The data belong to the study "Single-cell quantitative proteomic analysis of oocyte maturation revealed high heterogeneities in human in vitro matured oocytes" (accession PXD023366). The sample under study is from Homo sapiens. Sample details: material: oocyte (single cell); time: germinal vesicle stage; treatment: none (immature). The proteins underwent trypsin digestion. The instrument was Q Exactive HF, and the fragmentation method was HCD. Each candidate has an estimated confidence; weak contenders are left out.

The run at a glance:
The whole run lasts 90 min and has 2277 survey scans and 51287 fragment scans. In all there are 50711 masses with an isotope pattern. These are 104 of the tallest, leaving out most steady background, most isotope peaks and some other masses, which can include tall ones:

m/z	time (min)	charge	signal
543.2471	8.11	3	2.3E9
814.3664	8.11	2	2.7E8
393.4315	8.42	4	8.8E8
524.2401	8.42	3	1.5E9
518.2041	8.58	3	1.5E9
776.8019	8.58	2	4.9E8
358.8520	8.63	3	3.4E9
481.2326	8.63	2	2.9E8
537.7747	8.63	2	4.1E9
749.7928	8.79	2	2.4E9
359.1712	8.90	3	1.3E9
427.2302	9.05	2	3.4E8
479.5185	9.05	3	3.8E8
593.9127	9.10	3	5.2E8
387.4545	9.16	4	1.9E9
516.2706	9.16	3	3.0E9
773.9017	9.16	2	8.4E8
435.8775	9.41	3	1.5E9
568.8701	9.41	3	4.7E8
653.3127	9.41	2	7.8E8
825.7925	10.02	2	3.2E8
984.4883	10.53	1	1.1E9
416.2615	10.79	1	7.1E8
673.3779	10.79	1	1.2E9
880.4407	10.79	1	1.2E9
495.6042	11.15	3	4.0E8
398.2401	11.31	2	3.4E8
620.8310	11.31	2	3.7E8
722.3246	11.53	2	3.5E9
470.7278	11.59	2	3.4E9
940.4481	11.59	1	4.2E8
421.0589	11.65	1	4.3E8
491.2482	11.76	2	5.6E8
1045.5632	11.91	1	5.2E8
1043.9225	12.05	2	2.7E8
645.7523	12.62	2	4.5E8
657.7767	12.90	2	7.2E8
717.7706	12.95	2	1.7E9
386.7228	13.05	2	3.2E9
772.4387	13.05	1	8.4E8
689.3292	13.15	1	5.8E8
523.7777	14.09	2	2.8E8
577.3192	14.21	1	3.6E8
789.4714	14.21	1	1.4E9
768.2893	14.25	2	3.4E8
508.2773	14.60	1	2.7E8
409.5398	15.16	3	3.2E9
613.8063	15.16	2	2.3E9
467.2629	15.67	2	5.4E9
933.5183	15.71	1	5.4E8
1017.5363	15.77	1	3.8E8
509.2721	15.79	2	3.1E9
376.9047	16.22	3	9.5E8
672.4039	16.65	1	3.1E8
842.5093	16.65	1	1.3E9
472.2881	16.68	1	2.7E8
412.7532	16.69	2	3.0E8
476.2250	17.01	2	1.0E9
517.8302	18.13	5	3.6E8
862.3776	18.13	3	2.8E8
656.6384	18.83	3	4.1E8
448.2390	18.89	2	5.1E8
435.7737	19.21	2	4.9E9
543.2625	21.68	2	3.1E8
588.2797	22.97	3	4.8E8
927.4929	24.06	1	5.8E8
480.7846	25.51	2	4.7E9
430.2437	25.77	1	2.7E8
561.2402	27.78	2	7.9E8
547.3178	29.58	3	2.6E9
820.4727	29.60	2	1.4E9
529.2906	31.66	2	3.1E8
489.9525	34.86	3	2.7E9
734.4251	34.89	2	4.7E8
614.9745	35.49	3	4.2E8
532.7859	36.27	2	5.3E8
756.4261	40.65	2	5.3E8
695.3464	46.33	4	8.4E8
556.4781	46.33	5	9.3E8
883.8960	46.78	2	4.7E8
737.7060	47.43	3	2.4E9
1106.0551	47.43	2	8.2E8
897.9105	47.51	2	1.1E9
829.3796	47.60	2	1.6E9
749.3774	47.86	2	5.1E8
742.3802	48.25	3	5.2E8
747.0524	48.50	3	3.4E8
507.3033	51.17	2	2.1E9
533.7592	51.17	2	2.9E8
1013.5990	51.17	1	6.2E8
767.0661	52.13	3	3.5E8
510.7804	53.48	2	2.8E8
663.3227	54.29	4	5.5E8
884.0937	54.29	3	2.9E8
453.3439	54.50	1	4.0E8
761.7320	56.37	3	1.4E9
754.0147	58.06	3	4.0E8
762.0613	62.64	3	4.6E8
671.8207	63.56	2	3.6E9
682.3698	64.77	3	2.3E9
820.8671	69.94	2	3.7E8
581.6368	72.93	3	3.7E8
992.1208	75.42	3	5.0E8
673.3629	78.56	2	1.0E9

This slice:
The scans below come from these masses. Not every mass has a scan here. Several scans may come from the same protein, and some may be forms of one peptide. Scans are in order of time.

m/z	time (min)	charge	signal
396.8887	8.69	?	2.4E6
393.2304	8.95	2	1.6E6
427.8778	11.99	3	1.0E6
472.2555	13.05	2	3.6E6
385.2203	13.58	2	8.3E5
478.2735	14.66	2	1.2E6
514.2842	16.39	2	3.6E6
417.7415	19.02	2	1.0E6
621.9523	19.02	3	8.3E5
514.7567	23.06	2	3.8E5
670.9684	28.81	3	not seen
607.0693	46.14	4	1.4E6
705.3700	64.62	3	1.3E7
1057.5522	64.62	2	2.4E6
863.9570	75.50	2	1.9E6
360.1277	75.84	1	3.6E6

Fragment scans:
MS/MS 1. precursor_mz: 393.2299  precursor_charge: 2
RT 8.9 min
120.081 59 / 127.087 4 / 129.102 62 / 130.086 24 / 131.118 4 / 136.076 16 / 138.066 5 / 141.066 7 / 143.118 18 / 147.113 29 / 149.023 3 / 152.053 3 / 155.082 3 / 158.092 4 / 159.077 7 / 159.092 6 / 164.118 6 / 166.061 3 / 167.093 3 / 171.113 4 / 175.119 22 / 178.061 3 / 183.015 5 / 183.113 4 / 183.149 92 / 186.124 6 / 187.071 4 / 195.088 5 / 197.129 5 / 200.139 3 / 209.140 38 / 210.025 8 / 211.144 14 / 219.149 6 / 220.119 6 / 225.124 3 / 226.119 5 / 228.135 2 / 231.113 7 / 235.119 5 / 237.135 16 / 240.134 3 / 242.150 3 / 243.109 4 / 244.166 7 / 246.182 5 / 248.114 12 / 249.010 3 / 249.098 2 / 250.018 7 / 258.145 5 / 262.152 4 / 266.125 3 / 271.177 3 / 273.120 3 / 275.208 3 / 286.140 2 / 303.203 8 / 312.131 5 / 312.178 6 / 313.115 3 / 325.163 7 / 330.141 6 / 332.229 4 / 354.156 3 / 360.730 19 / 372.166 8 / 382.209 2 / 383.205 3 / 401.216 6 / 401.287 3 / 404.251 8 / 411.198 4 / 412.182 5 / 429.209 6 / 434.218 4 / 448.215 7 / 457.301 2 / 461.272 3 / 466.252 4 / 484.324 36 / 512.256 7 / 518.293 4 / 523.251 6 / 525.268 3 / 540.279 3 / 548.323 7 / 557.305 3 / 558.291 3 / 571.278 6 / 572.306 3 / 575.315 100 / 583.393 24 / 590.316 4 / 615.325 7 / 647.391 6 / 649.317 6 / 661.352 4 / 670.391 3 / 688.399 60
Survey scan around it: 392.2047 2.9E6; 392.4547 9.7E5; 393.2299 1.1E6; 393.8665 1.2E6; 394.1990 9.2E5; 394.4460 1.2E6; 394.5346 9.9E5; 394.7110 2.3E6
Peak labels: 147.113 (y1), 246.182 (y2), 303.203 (y3), 404.251 (y4), 518.293 (y5), 575.315 (y6), 688.399 (y7), 211.144 (b2), 382.209 (b4), 540.279 (b6), 129.102 (y1-H2O), 130.086 (y1-NH3), 557.305 (y6-H2O), 558.291 (y6-NH3), 670.391 (y7-H2O), 523.251 (b6-NH3), 183.149 (a2), 240.134 (internal TGV-H2O), 258.145 (internal TGV), 273.120 (internal GNT), 330.141 (internal GNTG)
Peptide: PIGNTGVK, probability 0.99
From: NACHT, LRR and PYD domains-containing protein 2 (NLRP2, Q9NX02)

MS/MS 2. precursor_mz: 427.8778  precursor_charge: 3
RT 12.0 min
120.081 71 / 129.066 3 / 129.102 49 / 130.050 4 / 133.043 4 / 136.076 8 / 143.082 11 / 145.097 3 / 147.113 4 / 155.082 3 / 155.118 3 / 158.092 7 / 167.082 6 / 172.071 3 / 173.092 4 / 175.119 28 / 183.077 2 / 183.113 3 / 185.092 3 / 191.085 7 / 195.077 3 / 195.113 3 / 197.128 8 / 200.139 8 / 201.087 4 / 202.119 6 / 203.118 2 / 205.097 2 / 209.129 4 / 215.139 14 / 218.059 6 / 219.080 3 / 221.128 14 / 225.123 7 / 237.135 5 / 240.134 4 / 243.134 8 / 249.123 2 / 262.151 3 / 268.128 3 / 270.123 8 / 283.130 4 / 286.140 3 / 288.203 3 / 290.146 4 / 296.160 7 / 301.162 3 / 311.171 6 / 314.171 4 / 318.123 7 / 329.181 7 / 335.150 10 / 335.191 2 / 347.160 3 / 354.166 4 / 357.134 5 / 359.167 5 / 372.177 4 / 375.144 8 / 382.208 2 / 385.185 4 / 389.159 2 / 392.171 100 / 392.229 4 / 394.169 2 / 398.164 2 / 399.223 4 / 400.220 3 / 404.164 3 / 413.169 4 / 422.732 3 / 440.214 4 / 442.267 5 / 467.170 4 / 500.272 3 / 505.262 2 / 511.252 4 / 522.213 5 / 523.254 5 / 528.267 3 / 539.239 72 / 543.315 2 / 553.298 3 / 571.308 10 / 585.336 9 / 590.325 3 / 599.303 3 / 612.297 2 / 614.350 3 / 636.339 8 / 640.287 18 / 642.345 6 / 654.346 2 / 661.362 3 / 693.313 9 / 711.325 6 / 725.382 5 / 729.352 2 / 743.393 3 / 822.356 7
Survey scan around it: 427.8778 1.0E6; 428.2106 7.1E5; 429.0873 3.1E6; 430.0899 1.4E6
Peak labels: 175.119 (y1), 335.150 (y2), 392.171 (y3), 539.239 (y4), 270.123 (y4^2), 640.287 (y5), 711.325 (y6), 200.139 (b2), 329.181 (b3), 442.267 (b4), 571.308 (b5), 642.345 (b6), 743.393 (b7), 158.092 (y1-NH3), 318.123 (y2-NH3), 375.144 (y3-NH3), 522.213 (y4-NH3), 693.313 (y6-H2O), 347.160 (y6-H2O^2), 822.356 (y7-H2O), 183.113 (b2-NH3), 311.171 (b3-H2O), 553.298 (b5-H2O), 725.382 (b7-H2O), 543.315 (a5), 614.350 (a6), 145.097 (internal AT-CO), 155.082 (internal AT-H2O), 173.092 (internal AT), 183.077 (internal EA-H2O), 201.087 (internal EA), 205.097 (internal FG), 215.139 (internal EL-CO), 218.059 (internal GC[Carbamidomethyl]), 221.128 (internal TF-CO), 225.123 (internal EL-H2O), 243.134 (internal EL), 249.123 (internal TF), 296.160 (internal LEA-H2O), 314.171 (internal LEA), 354.166 (internal ELE-H2O), 372.177 (internal ELE), 500.272 (internal KELE), 120.081 (F immonium), 133.043 (C(cam) immonium)
Peptide: AKELEATFGC[Carbamidomethyl]R, probability 0.90
From: NACHT, LRR and PYD domains-containing protein 2 (NLRP2, Q9NX02) (or a close relative)

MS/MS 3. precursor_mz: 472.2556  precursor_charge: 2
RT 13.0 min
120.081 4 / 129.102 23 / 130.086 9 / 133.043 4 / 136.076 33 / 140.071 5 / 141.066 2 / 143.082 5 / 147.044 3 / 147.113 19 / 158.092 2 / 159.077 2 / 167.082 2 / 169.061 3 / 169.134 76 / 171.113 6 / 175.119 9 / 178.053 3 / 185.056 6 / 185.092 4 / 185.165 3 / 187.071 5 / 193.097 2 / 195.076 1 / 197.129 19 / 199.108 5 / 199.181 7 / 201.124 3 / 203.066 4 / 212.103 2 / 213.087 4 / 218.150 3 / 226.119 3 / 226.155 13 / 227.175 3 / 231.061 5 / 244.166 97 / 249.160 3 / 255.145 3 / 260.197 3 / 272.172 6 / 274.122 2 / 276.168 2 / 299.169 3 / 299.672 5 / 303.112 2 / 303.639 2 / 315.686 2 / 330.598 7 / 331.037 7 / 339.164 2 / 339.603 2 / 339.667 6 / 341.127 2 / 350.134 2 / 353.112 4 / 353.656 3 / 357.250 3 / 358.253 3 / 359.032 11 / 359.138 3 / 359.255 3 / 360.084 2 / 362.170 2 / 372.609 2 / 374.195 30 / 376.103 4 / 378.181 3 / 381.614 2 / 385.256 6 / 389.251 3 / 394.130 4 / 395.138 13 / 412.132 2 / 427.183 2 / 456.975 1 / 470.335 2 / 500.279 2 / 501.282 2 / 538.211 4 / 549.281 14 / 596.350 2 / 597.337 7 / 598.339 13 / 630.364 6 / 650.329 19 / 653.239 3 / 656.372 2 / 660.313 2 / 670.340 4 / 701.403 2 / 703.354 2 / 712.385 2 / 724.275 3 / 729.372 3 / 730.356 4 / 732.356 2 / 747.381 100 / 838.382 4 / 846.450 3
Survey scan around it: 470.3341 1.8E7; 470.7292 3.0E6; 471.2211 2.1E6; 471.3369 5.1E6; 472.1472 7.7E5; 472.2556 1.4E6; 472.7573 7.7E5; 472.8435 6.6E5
Peak labels: 175.119 (y1), 276.168 (y2), 389.251 (y3), 549.281 (y4), 650.329 (y5), 747.381 (y6), 374.195 (y6^2), 846.450 (y7), 197.129 (b2), 158.092 (y1-NH3), 729.372 (y6-H2O), 730.356 (y6-NH3), 169.134 (a2), 341.127 (internal PTC[Carbamidomethyl]-H2O), 359.138 (internal PTC[Carbamidomethyl]), 133.043 (C(cam) immonium)
Peptide: PVPTC[Carbamidomethyl]LTR, probability 0.99
From: NACHT, LRR and PYD domains-containing protein 2 (NLRP2, Q9NX02) (or a close relative)

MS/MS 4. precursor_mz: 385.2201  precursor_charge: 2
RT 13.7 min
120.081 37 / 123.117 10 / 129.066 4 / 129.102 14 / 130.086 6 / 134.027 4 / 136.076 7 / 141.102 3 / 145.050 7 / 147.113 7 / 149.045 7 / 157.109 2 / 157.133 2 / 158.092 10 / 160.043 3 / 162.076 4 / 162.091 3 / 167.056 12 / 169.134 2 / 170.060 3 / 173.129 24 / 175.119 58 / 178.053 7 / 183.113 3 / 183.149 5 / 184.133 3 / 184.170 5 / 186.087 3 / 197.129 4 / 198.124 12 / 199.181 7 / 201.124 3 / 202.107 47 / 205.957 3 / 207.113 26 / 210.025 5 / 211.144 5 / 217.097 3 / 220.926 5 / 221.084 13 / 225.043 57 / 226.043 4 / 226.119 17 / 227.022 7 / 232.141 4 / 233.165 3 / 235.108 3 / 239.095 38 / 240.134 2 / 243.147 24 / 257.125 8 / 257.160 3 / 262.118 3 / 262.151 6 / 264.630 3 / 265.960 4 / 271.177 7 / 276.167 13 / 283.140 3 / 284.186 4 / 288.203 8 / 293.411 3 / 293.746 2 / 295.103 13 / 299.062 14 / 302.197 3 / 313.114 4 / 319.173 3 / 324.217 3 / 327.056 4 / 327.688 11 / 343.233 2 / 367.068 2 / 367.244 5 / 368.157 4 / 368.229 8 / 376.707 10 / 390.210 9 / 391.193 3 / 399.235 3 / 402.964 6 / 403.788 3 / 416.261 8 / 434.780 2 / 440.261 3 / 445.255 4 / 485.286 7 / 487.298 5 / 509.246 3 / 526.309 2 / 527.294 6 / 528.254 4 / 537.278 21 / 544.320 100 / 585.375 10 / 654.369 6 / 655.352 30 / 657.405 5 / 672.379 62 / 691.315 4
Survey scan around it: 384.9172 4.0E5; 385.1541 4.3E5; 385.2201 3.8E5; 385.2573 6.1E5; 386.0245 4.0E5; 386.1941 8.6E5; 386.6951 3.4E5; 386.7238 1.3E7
Peak labels: 175.119 (y1), 288.203 (y2), 416.261 (y3), 487.298 (y4), 544.320 (y5), 672.379 (y6), 226.119 (b2), 283.140 (b3), 157.109 (y1-H2O), 158.092 (y1-NH3), 271.177 (y2-NH3), 399.235 (y3-NH3), 527.294 (y5-NH3), 655.352 (y6-NH3), 198.124 (a2), 376.707 (prec-NH3^2), 257.125 (internal QGA)
Peptide: PQGAQLR, probability 0.99
From: NACHT, LRR and PYD domains-containing protein 2 (NLRP2, Q9NX02) (or a close relative)

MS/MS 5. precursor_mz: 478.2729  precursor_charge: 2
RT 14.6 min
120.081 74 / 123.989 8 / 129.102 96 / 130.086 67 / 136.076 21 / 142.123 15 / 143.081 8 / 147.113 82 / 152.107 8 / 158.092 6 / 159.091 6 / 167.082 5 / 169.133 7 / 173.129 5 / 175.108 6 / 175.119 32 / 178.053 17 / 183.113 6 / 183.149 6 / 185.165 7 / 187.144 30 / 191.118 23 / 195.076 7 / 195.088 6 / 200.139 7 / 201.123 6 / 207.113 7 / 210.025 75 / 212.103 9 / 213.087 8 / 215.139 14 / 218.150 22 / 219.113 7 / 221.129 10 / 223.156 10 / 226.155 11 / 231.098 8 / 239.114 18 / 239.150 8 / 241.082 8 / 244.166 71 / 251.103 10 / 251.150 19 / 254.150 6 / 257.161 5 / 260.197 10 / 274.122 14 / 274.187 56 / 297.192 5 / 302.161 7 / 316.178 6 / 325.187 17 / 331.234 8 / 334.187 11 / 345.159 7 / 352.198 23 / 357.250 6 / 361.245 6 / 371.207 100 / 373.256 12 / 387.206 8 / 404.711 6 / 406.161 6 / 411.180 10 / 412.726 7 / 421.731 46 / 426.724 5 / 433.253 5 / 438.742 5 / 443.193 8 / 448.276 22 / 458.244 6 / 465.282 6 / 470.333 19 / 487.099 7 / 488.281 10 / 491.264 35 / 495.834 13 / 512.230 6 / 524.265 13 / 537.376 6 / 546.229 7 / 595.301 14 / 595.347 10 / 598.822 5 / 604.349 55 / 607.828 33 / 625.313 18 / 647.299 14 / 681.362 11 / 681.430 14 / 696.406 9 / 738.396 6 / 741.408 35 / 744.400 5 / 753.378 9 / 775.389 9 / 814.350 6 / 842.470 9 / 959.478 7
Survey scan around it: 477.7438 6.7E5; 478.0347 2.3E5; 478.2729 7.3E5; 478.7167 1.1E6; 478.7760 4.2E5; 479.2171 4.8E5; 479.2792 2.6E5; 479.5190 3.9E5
Peak labels: 147.113 (y1), 218.150 (y2), 331.234 (y3), 491.264 (y4), 604.349 (y5), 741.408 (y6), 371.207 (y6^2), 421.731 (y7^2), 215.139 (b2), 352.198 (b3), 465.282 (b4), 625.313 (b5), 738.396 (b6), 129.102 (y1-H2O), 130.086 (y1-NH3), 200.139 (y2-H2O), 201.123 (y2-NH3), 412.726 (y7-H2O^2), 334.187 (b3-H2O), 187.144 (a2), 345.159 (internal C[Carbamidomethyl]LA), 387.206 (internal LC[Carbamidomethyl]L), 411.180 (internal HLC[Carbamidomethyl]), 458.244 (internal LC[Carbamidomethyl]LA), 512.230 (internal THLC[Carbamidomethyl]), 524.265 (internal HLC[Carbamidomethyl]L)
Peptide: LTHLC[Carbamidomethyl]LAK, probability 0.99
From: NACHT, LRR and PYD domains-containing protein 2 (NLRP2, Q9NX02) (or a close relative)

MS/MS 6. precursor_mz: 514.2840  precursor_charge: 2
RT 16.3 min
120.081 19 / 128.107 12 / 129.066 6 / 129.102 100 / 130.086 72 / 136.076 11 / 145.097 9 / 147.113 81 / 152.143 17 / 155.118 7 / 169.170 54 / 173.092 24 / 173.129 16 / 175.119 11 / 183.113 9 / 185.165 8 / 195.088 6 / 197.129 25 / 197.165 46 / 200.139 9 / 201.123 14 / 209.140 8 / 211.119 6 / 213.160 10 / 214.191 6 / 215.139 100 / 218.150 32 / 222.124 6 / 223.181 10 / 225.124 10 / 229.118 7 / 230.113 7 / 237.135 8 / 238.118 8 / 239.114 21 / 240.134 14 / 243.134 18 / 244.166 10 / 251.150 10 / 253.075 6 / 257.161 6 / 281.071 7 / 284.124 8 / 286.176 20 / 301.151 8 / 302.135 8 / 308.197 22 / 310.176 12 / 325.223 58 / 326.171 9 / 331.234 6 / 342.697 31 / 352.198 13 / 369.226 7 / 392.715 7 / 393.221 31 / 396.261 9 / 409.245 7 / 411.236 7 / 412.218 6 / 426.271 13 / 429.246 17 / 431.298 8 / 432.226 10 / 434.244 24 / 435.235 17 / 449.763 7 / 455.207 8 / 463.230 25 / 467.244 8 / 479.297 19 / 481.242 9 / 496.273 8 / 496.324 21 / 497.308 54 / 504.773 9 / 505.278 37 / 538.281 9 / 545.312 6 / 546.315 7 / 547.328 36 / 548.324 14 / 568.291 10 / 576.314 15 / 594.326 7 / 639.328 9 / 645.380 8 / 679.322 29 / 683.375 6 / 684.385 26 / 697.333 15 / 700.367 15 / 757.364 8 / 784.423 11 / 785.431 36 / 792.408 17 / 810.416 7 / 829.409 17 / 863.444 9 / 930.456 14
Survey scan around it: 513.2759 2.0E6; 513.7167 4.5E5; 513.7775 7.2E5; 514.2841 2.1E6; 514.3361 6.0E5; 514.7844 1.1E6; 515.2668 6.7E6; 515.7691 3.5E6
Compared with scan 5, this peptide measures about 72.02 Da heavier. The peaks in common include that scan's y1, y2 and y3. Moved by the same mass: that scan's b5 to 697.333 (b6 here), b6 to 810.416 (b7 here).
Peak labels: 147.113 (y1), 218.150 (y2), 331.234 (y3), 434.244 (y4), 547.328 (y5), 684.385 (y6), 342.697 (y6^2), 785.431 (y7), 393.221 (y7^2), 449.763 (y8^2), 243.134 (b2), 481.242 (b4), 594.326 (b5), 697.333 (b6), 810.416 (b7), 129.102 (y1-H2O), 130.086 (y1-NH3), 200.139 (y2-H2O), 201.123 (y2-NH3), 225.124 (b2-H2O), 326.171 (b3-H2O), 463.230 (b4-H2O), 576.314 (b5-H2O), 679.322 (b6-H2O), 792.408 (b7-H2O), 863.444 (b8-H2O), 432.226 (b8-H2O^2), 215.139 (a2), 505.278 (prec-H2O^2), 211.119 (internal TH-CO), 239.114 (internal TH), 251.150 (internal HL), 352.198 (internal LTH), 455.207 (internal THLC), 467.244 (internal HLCL)
Peptide: ELTHLCLAK, probability 0.99
From: NACHT, LRR and PYD domains-containing protein 2 (NLRP2, Q9NX02)

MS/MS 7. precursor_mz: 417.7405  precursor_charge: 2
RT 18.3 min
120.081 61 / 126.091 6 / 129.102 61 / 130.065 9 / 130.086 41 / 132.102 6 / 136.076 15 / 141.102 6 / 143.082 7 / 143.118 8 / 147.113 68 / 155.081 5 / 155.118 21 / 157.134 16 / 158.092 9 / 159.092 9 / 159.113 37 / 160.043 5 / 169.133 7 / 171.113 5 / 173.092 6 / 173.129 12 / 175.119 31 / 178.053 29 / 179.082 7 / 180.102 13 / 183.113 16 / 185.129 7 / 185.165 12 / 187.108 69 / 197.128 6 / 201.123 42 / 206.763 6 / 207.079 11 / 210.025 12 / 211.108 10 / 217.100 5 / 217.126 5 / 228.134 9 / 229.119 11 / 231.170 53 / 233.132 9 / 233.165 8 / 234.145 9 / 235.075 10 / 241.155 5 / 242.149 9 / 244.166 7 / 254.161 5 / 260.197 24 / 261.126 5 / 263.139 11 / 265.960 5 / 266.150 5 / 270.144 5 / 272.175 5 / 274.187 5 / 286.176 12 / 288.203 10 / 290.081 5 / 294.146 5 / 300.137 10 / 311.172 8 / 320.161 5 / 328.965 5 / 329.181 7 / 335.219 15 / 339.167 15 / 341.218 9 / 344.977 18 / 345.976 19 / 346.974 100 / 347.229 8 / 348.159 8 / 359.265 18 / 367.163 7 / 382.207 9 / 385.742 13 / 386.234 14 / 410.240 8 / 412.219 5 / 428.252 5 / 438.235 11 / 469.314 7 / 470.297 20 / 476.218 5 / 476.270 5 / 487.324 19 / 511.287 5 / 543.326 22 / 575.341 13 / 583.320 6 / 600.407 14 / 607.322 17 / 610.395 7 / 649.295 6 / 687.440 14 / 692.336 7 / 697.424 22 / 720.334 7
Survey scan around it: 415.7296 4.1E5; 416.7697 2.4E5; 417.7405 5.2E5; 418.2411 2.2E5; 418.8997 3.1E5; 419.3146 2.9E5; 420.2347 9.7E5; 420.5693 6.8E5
Peak labels: 147.113 (y1), 260.197 (y2), 359.265 (y3), 487.324 (y4), 244.166 (y4^2), 600.407 (y5), 687.440 (y6), 235.075 (b2), 348.159 (b3), 476.218 (b4), 129.102 (y1-H2O), 130.086 (y1-NH3), 469.314 (y4-H2O), 470.297 (y4-NH3), 335.219 (y6-H2O^2), 412.219 (b4-CH4SO), 511.287 (b5-CH4SO), 207.079 (a2), 320.161 (a3), 385.742 (prec-CH4SO^2)
Peptide: M[Oxidation]SLQVIK, probability 0.99
From: NACHT, LRR and PYD domains-containing protein 2 (NLRP2, Q9NX02)

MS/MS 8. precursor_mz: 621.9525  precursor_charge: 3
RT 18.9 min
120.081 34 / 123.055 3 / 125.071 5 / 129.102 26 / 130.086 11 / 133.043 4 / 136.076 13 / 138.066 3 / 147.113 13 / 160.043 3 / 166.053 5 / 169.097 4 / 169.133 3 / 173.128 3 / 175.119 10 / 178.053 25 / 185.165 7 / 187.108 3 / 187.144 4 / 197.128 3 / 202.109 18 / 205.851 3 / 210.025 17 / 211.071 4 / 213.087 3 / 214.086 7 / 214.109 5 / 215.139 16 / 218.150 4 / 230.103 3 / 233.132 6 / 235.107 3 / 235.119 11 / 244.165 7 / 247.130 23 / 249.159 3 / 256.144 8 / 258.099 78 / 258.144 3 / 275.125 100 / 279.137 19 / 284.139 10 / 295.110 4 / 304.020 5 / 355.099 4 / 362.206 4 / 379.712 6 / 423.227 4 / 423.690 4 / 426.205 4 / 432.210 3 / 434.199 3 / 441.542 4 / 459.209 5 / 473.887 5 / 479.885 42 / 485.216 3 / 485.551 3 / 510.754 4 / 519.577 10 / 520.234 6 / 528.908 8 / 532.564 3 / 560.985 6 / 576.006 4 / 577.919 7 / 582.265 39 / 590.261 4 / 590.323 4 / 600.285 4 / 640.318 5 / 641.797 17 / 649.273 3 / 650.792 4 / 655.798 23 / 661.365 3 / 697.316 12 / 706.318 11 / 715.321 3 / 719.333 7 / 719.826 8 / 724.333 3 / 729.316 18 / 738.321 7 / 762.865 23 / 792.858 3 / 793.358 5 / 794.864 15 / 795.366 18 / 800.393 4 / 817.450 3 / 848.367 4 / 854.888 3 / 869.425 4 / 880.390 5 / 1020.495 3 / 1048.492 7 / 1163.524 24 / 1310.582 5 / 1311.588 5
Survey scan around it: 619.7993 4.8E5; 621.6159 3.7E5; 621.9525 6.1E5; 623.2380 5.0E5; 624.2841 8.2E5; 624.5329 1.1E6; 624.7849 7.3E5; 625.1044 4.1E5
Peak labels: nothing assigned
Peptide: no confident match

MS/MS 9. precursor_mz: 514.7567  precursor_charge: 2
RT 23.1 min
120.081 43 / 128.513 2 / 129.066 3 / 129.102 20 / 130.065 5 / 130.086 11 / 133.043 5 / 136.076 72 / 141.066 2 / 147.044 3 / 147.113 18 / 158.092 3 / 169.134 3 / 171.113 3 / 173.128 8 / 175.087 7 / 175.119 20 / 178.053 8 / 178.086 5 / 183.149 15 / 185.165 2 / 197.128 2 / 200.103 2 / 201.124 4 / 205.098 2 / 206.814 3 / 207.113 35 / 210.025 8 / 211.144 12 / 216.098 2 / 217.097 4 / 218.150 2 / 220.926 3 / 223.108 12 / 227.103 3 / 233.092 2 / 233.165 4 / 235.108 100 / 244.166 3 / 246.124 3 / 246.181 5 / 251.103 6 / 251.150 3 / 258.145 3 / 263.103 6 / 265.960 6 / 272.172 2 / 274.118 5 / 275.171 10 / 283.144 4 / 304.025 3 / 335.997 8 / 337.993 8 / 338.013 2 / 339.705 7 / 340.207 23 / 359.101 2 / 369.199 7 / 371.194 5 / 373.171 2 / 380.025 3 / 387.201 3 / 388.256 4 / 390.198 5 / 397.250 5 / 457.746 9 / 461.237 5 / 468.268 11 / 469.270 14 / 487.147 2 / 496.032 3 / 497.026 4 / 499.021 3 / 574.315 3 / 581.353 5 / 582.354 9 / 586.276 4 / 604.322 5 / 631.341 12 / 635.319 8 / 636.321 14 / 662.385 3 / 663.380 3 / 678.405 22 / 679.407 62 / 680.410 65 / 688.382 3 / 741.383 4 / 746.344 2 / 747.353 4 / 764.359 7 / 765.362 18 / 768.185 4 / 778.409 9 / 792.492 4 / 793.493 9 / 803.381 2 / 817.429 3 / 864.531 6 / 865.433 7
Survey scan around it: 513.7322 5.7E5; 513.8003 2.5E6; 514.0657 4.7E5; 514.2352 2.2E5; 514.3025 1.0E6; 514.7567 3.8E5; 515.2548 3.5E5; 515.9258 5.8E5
Peak labels: 147.113 (y1), 390.198 (y3), 461.237 (y4), 574.315 (y5), 631.341 (y6), 778.409 (y7), 865.433 (y8), 251.103 (b2), 129.102 (y1-H2O), 130.086 (y1-NH3), 258.145 (y2-H2O), 373.171 (y3-NH3), 233.092 (b2-H2O), 223.108 (a2), 120.081 (F immonium), 136.076 (Y immonium)
Peptide: YSFGLANEK, probability 0.98
From: NACHT, LRR and PYD domains-containing protein 2 (NLRP2, Q9NX02)

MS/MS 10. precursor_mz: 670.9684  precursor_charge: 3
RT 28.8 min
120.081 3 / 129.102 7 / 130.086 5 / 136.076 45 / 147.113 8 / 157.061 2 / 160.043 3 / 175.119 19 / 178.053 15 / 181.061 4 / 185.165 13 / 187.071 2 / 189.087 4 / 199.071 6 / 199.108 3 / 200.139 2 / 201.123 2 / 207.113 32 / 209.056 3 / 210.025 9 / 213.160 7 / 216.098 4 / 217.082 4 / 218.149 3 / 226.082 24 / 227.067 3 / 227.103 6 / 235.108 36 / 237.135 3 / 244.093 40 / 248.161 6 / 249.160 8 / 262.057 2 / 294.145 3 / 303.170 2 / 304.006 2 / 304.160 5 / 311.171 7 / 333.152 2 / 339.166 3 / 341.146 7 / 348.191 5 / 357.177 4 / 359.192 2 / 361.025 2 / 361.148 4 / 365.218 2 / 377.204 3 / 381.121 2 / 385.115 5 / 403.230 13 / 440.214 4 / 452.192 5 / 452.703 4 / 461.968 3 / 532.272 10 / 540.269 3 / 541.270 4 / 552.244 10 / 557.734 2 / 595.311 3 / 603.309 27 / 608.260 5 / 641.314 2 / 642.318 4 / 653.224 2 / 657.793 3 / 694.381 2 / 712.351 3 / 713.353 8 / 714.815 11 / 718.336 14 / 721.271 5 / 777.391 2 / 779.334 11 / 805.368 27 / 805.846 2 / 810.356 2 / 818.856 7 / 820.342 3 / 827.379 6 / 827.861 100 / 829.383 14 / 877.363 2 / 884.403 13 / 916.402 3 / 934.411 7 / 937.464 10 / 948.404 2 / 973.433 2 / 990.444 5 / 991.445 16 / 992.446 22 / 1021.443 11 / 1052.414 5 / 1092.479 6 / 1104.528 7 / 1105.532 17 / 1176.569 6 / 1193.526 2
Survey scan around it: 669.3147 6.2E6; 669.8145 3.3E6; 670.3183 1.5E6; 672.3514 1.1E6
Peak labels: nothing assigned
Peptide: no peptide assigned

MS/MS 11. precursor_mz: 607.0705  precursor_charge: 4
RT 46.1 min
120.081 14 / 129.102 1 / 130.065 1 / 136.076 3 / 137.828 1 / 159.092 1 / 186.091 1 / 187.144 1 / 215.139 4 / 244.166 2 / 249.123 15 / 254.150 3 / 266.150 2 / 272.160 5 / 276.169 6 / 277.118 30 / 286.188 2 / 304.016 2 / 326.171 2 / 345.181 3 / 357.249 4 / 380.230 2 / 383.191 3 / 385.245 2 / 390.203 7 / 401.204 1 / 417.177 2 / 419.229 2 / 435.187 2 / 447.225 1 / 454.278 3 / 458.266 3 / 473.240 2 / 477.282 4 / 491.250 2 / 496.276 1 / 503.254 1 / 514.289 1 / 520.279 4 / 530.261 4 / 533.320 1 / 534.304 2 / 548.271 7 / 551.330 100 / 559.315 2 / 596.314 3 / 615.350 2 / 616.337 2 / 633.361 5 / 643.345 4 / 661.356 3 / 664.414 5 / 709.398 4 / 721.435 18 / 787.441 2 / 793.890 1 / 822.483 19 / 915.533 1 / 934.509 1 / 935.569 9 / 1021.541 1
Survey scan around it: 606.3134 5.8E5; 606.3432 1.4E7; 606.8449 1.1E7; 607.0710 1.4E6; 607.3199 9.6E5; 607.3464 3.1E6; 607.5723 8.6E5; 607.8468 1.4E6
Peak labels: 787.441 (y7), 934.509 (y8), 1021.541 (y9), 596.314 (b5), 709.398 (b6), 822.483 (b7), 286.188 (y2-NH3), 793.890 (y14-NH3^2), 120.081 (F immonium), 136.076 (Y immonium)
Peptide: LRNPDLIQAGYYSFGLANEKR, probability 0.90
From: NACHT, LRR and PYD domains-containing protein 2 (NLRP2, Q9NX02)

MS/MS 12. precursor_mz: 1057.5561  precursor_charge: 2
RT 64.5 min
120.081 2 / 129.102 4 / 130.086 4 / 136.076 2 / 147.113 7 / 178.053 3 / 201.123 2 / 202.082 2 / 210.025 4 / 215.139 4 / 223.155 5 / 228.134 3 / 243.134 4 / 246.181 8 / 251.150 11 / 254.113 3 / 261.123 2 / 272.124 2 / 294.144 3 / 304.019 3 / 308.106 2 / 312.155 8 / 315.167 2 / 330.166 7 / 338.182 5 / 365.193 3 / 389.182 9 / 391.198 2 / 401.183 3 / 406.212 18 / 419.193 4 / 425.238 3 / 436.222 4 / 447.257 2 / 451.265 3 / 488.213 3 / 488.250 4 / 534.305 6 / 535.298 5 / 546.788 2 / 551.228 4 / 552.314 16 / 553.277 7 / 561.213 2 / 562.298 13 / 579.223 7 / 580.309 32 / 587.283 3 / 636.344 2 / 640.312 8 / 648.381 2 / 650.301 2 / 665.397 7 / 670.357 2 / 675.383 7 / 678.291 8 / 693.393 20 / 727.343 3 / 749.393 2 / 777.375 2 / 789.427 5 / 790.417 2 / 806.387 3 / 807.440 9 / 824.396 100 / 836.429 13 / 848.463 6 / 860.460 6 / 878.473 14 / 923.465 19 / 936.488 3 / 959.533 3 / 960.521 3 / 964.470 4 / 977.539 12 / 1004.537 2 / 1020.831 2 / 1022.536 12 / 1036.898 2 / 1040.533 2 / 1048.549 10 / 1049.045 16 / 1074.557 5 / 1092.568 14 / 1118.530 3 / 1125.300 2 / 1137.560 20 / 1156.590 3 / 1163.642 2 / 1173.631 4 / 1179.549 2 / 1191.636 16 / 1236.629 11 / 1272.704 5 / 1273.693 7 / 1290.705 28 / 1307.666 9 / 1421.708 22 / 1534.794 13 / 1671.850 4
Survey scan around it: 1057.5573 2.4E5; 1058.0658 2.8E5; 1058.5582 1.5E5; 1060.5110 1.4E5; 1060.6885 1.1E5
Peak labels: 147.113 (y1), 246.181 (y2), 406.212 (y3), 553.277 (y4), 640.312 (y5), 727.343 (y6), 824.396 (y7), 923.465 (y8), 1022.536 (y9), 1137.560 (y10), 1236.629 (y11), 1307.666 (y12), 1421.708 (y13), 1534.794 (y14), 1671.850 (y15), 836.429 (y15^2), 936.488 (y17^2), 243.134 (b2), 330.166 (b3), 580.309 (b5), 693.393 (b6), 807.440 (b7), 878.473 (b8), 977.539 (b9), 1092.568 (b10), 546.788 (b10^2), 1191.636 (b11), 1290.705 (b12), 129.102 (y1-H2O), 130.086 (y1-NH3), 389.182 (y3-NH3), 806.387 (y7-H2O), 312.155 (b3-H2O), 425.238 (b4-H2O), 562.298 (b5-H2O), 675.383 (b6-H2O), 789.427 (b7-H2O), 860.460 (b8-H2O), 959.533 (b9-H2O), 960.521 (b9-NH3), 1074.557 (b10-H2O), 1173.631 (b11-H2O), 1272.704 (b12-H2O), 215.139 (a2), 552.314 (a5), 665.397 (a6), 1163.642 (a11), 1048.549 (prec-H2O^2), 1049.045 (prec-NH3^2), 201.123 (internal IS), 223.155 (internal LH-CO), 228.134 (internal LN), 251.150 (internal LH), 254.113 (internal PSS-H2O), 272.124 (internal PSS), 308.106 (internal FC[Carbamidomethyl]), 338.182 (internal SLH), 365.193 (internal HLN), 419.193 (internal PSSF), 451.265 (internal ISLH), 579.223 (internal PSSFC[Carbamidomethyl]), 678.291 (internal PSSFC[Carbamidomethyl]V), 120.081 (F immonium)
Peptide: EISLHLNAVDVVPSSFC[Carbamidomethyl]VK, probability 0.99
From: NACHT, LRR and PYD domains-containing protein 2 (NLRP2, Q9NX02)

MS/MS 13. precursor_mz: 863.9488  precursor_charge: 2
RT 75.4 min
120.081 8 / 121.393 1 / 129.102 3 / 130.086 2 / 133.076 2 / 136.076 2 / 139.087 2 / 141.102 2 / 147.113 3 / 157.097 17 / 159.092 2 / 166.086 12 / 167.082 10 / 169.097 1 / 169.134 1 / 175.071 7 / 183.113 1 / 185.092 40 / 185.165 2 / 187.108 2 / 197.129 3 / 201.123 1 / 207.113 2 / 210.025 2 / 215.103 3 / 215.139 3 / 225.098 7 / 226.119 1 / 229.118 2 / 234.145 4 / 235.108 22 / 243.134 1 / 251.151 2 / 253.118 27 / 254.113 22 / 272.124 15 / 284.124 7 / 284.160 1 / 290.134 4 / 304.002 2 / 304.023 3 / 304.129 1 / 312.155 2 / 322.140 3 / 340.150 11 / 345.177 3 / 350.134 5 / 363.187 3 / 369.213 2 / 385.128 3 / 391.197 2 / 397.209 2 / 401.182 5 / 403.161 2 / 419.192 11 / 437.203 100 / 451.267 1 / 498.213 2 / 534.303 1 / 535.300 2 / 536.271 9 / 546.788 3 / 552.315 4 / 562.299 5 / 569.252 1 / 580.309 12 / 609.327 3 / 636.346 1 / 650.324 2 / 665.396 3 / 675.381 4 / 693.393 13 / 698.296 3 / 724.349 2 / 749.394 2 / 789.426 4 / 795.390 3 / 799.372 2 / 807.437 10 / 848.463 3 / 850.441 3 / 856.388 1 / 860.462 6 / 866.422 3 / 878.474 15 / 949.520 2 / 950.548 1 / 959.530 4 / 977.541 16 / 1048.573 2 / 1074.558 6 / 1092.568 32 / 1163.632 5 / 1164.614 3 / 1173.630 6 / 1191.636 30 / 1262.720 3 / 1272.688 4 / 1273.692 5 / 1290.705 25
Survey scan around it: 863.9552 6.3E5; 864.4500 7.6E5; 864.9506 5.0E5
Against scan 12, the neutral mass is about 387.21 Da lighter. Recurring here: that scan's b6, b7, b8, b9, b10, b10^2, b11 and b12.
Peak labels: 166.086 (y1), 253.118 (y2), 340.150 (y3), 437.203 (y4), 536.271 (y5), 243.134 (b2), 580.309 (b5), 693.393 (b6), 807.437 (b7), 878.474 (b8), 977.541 (b9), 1092.568 (b10), 546.788 (b10^2), 1191.636 (b11), 1290.705 (b12), 235.108 (y2-H2O), 322.140 (y3-H2O), 419.192 (y4-H2O), 312.155 (b3-H2O), 562.299 (b5-H2O), 675.381 (b6-H2O), 789.426 (b7-H2O), 860.462 (b8-H2O), 959.530 (b9-H2O), 1074.558 (b10-H2O), 1173.630 (b11-H2O), 1272.688 (b12-H2O), 215.139 (a2), 552.315 (a5), 665.396 (a6), 157.097 (internal PS-CO), 167.082 (internal PS-H2O), 169.134 (internal VP-CO), 175.071 (internal SS), 183.113 (internal IS-H2O), 185.092 (internal PS), 187.108 (internal VD-CO), 197.129 (internal VP), 201.123 (internal IS), 215.103 (internal VD), 251.151 (internal LH), 254.113 (internal PSS-H2O), 272.124 (internal PSS), 284.160 (internal VPS), 451.267 (internal ISLH), 120.081 (F immonium), 1273.692 (b12-H2O iso1)
Peptide: EISLHLNAVDVVPSSF, probability 0.90
From: NACHT, LRR and PYD domains-containing protein 2 (NLRP2, Q9NX02)

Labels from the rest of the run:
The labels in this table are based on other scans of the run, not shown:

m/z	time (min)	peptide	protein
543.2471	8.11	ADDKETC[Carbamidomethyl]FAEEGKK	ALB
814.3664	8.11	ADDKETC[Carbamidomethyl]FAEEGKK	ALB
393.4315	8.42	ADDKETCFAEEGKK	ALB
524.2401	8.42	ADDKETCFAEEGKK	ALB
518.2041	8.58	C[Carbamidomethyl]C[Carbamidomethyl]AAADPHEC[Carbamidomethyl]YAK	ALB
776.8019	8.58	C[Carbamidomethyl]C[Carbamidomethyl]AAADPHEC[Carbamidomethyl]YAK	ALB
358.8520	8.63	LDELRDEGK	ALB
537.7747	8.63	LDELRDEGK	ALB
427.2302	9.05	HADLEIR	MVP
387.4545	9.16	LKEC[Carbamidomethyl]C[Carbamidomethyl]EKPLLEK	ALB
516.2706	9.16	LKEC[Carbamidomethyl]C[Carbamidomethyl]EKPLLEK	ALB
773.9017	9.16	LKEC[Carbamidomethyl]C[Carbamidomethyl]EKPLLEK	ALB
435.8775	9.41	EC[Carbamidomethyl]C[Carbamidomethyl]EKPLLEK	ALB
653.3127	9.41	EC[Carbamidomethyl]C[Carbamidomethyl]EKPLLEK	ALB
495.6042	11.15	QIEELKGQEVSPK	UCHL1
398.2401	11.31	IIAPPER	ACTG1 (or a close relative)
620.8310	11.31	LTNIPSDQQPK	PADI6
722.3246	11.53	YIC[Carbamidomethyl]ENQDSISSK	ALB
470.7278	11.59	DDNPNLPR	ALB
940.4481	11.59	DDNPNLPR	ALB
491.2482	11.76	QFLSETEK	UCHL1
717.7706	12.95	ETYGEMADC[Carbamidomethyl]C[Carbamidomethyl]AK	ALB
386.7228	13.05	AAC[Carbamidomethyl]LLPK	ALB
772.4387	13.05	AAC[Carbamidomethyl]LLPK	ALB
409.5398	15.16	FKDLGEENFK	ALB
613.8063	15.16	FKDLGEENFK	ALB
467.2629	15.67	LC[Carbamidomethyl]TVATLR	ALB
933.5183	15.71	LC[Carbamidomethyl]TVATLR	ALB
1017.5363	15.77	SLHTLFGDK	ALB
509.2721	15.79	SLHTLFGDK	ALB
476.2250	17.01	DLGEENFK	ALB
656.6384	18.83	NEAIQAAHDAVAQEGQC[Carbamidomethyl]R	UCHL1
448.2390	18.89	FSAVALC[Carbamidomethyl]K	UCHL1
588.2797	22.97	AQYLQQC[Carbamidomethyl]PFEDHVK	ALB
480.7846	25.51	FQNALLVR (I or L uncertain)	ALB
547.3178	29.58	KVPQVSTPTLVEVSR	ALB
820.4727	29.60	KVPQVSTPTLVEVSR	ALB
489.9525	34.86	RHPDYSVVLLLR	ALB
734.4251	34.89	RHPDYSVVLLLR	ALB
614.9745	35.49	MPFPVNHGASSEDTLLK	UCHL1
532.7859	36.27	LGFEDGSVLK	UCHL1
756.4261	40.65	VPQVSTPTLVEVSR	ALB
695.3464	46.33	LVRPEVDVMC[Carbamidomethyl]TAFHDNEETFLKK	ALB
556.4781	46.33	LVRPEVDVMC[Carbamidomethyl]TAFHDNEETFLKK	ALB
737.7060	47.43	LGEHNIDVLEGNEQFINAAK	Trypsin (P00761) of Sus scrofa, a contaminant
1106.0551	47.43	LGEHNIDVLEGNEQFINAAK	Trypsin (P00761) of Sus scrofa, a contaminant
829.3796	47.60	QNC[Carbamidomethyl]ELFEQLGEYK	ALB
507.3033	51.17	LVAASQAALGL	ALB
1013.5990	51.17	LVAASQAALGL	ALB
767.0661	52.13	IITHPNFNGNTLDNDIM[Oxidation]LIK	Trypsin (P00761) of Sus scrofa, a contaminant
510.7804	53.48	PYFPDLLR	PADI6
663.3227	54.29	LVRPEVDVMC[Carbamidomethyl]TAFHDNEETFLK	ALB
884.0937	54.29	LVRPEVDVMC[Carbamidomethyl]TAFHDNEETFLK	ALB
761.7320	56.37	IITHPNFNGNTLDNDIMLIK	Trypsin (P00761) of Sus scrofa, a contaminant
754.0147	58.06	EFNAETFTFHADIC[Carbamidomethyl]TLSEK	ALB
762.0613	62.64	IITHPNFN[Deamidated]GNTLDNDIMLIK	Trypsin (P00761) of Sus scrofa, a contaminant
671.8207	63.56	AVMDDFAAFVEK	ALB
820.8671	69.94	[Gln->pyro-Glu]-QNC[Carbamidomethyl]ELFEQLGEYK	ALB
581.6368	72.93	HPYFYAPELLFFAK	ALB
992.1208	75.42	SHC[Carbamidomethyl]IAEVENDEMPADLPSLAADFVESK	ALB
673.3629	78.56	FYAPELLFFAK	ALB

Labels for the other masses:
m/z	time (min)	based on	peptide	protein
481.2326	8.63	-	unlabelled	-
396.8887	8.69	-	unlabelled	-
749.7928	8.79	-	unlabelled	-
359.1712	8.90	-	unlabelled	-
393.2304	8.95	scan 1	PIGNTGVK	NLRP2
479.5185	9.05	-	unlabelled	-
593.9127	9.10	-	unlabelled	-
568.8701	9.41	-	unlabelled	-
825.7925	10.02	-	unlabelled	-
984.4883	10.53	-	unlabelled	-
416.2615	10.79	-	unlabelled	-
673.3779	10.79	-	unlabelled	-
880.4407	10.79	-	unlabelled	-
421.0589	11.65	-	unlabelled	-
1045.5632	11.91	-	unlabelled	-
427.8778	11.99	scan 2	AKELEATFGC[Carbamidomethyl]R	NLRP2 (or a close relative)
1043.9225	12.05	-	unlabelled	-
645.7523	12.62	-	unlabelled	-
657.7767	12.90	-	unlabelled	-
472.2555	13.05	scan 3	PVPTC[Carbamidomethyl]LTR	NLRP2 (or a close relative)
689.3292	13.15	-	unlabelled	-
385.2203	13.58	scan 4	PQGAQLR	NLRP2 (or a close relative)
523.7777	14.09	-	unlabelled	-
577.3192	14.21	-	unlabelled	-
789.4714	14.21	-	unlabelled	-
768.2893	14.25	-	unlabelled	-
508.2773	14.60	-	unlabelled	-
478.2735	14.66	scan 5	LTHLC[Carbamidomethyl]LAK	NLRP2 (or a close relative)
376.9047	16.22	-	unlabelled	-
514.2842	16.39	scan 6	ELTHLCLAK	NLRP2
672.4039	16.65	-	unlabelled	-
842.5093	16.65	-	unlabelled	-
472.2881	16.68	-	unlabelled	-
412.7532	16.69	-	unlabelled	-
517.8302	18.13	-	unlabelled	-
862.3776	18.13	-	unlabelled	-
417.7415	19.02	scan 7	M[Oxidation]SLQVIK	NLRP2
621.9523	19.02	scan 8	unlabelled	-
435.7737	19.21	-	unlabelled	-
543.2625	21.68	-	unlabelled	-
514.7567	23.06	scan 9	YSFGLANEK	NLRP2
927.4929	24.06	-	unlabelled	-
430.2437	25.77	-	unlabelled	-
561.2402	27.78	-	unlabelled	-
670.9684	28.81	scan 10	unlabelled	-
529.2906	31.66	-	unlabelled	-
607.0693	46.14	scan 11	LRNPDLIQAGYYSFGLANEKR	NLRP2
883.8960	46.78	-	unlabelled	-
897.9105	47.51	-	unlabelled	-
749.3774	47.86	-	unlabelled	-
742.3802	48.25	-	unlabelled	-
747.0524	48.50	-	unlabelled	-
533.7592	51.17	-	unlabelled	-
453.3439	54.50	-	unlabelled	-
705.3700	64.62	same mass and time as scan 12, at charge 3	EISLHLNAVDVVPSSFC[Carbamidomethyl]VK	NLRP2
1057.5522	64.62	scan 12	EISLHLNAVDVVPSSFC[Carbamidomethyl]VK	NLRP2
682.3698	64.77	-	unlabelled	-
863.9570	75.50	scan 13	EISLHLNAVDVVPSSF	NLRP2
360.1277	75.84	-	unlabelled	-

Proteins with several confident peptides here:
- Scans 1, 2, 3, 4, 5, 6, 7, 9, 11, 12 and 13: 11 peptides of NACHT, LRR and PYD domains-containing protein 2 (NLRP2, Q9NX02). These scans cover residues 418-425, 438-444, 545-576, 627-645, 653-659, 869-877 and 879-886 of its 1062 residues. 4 of the peptides could also come from a close relative.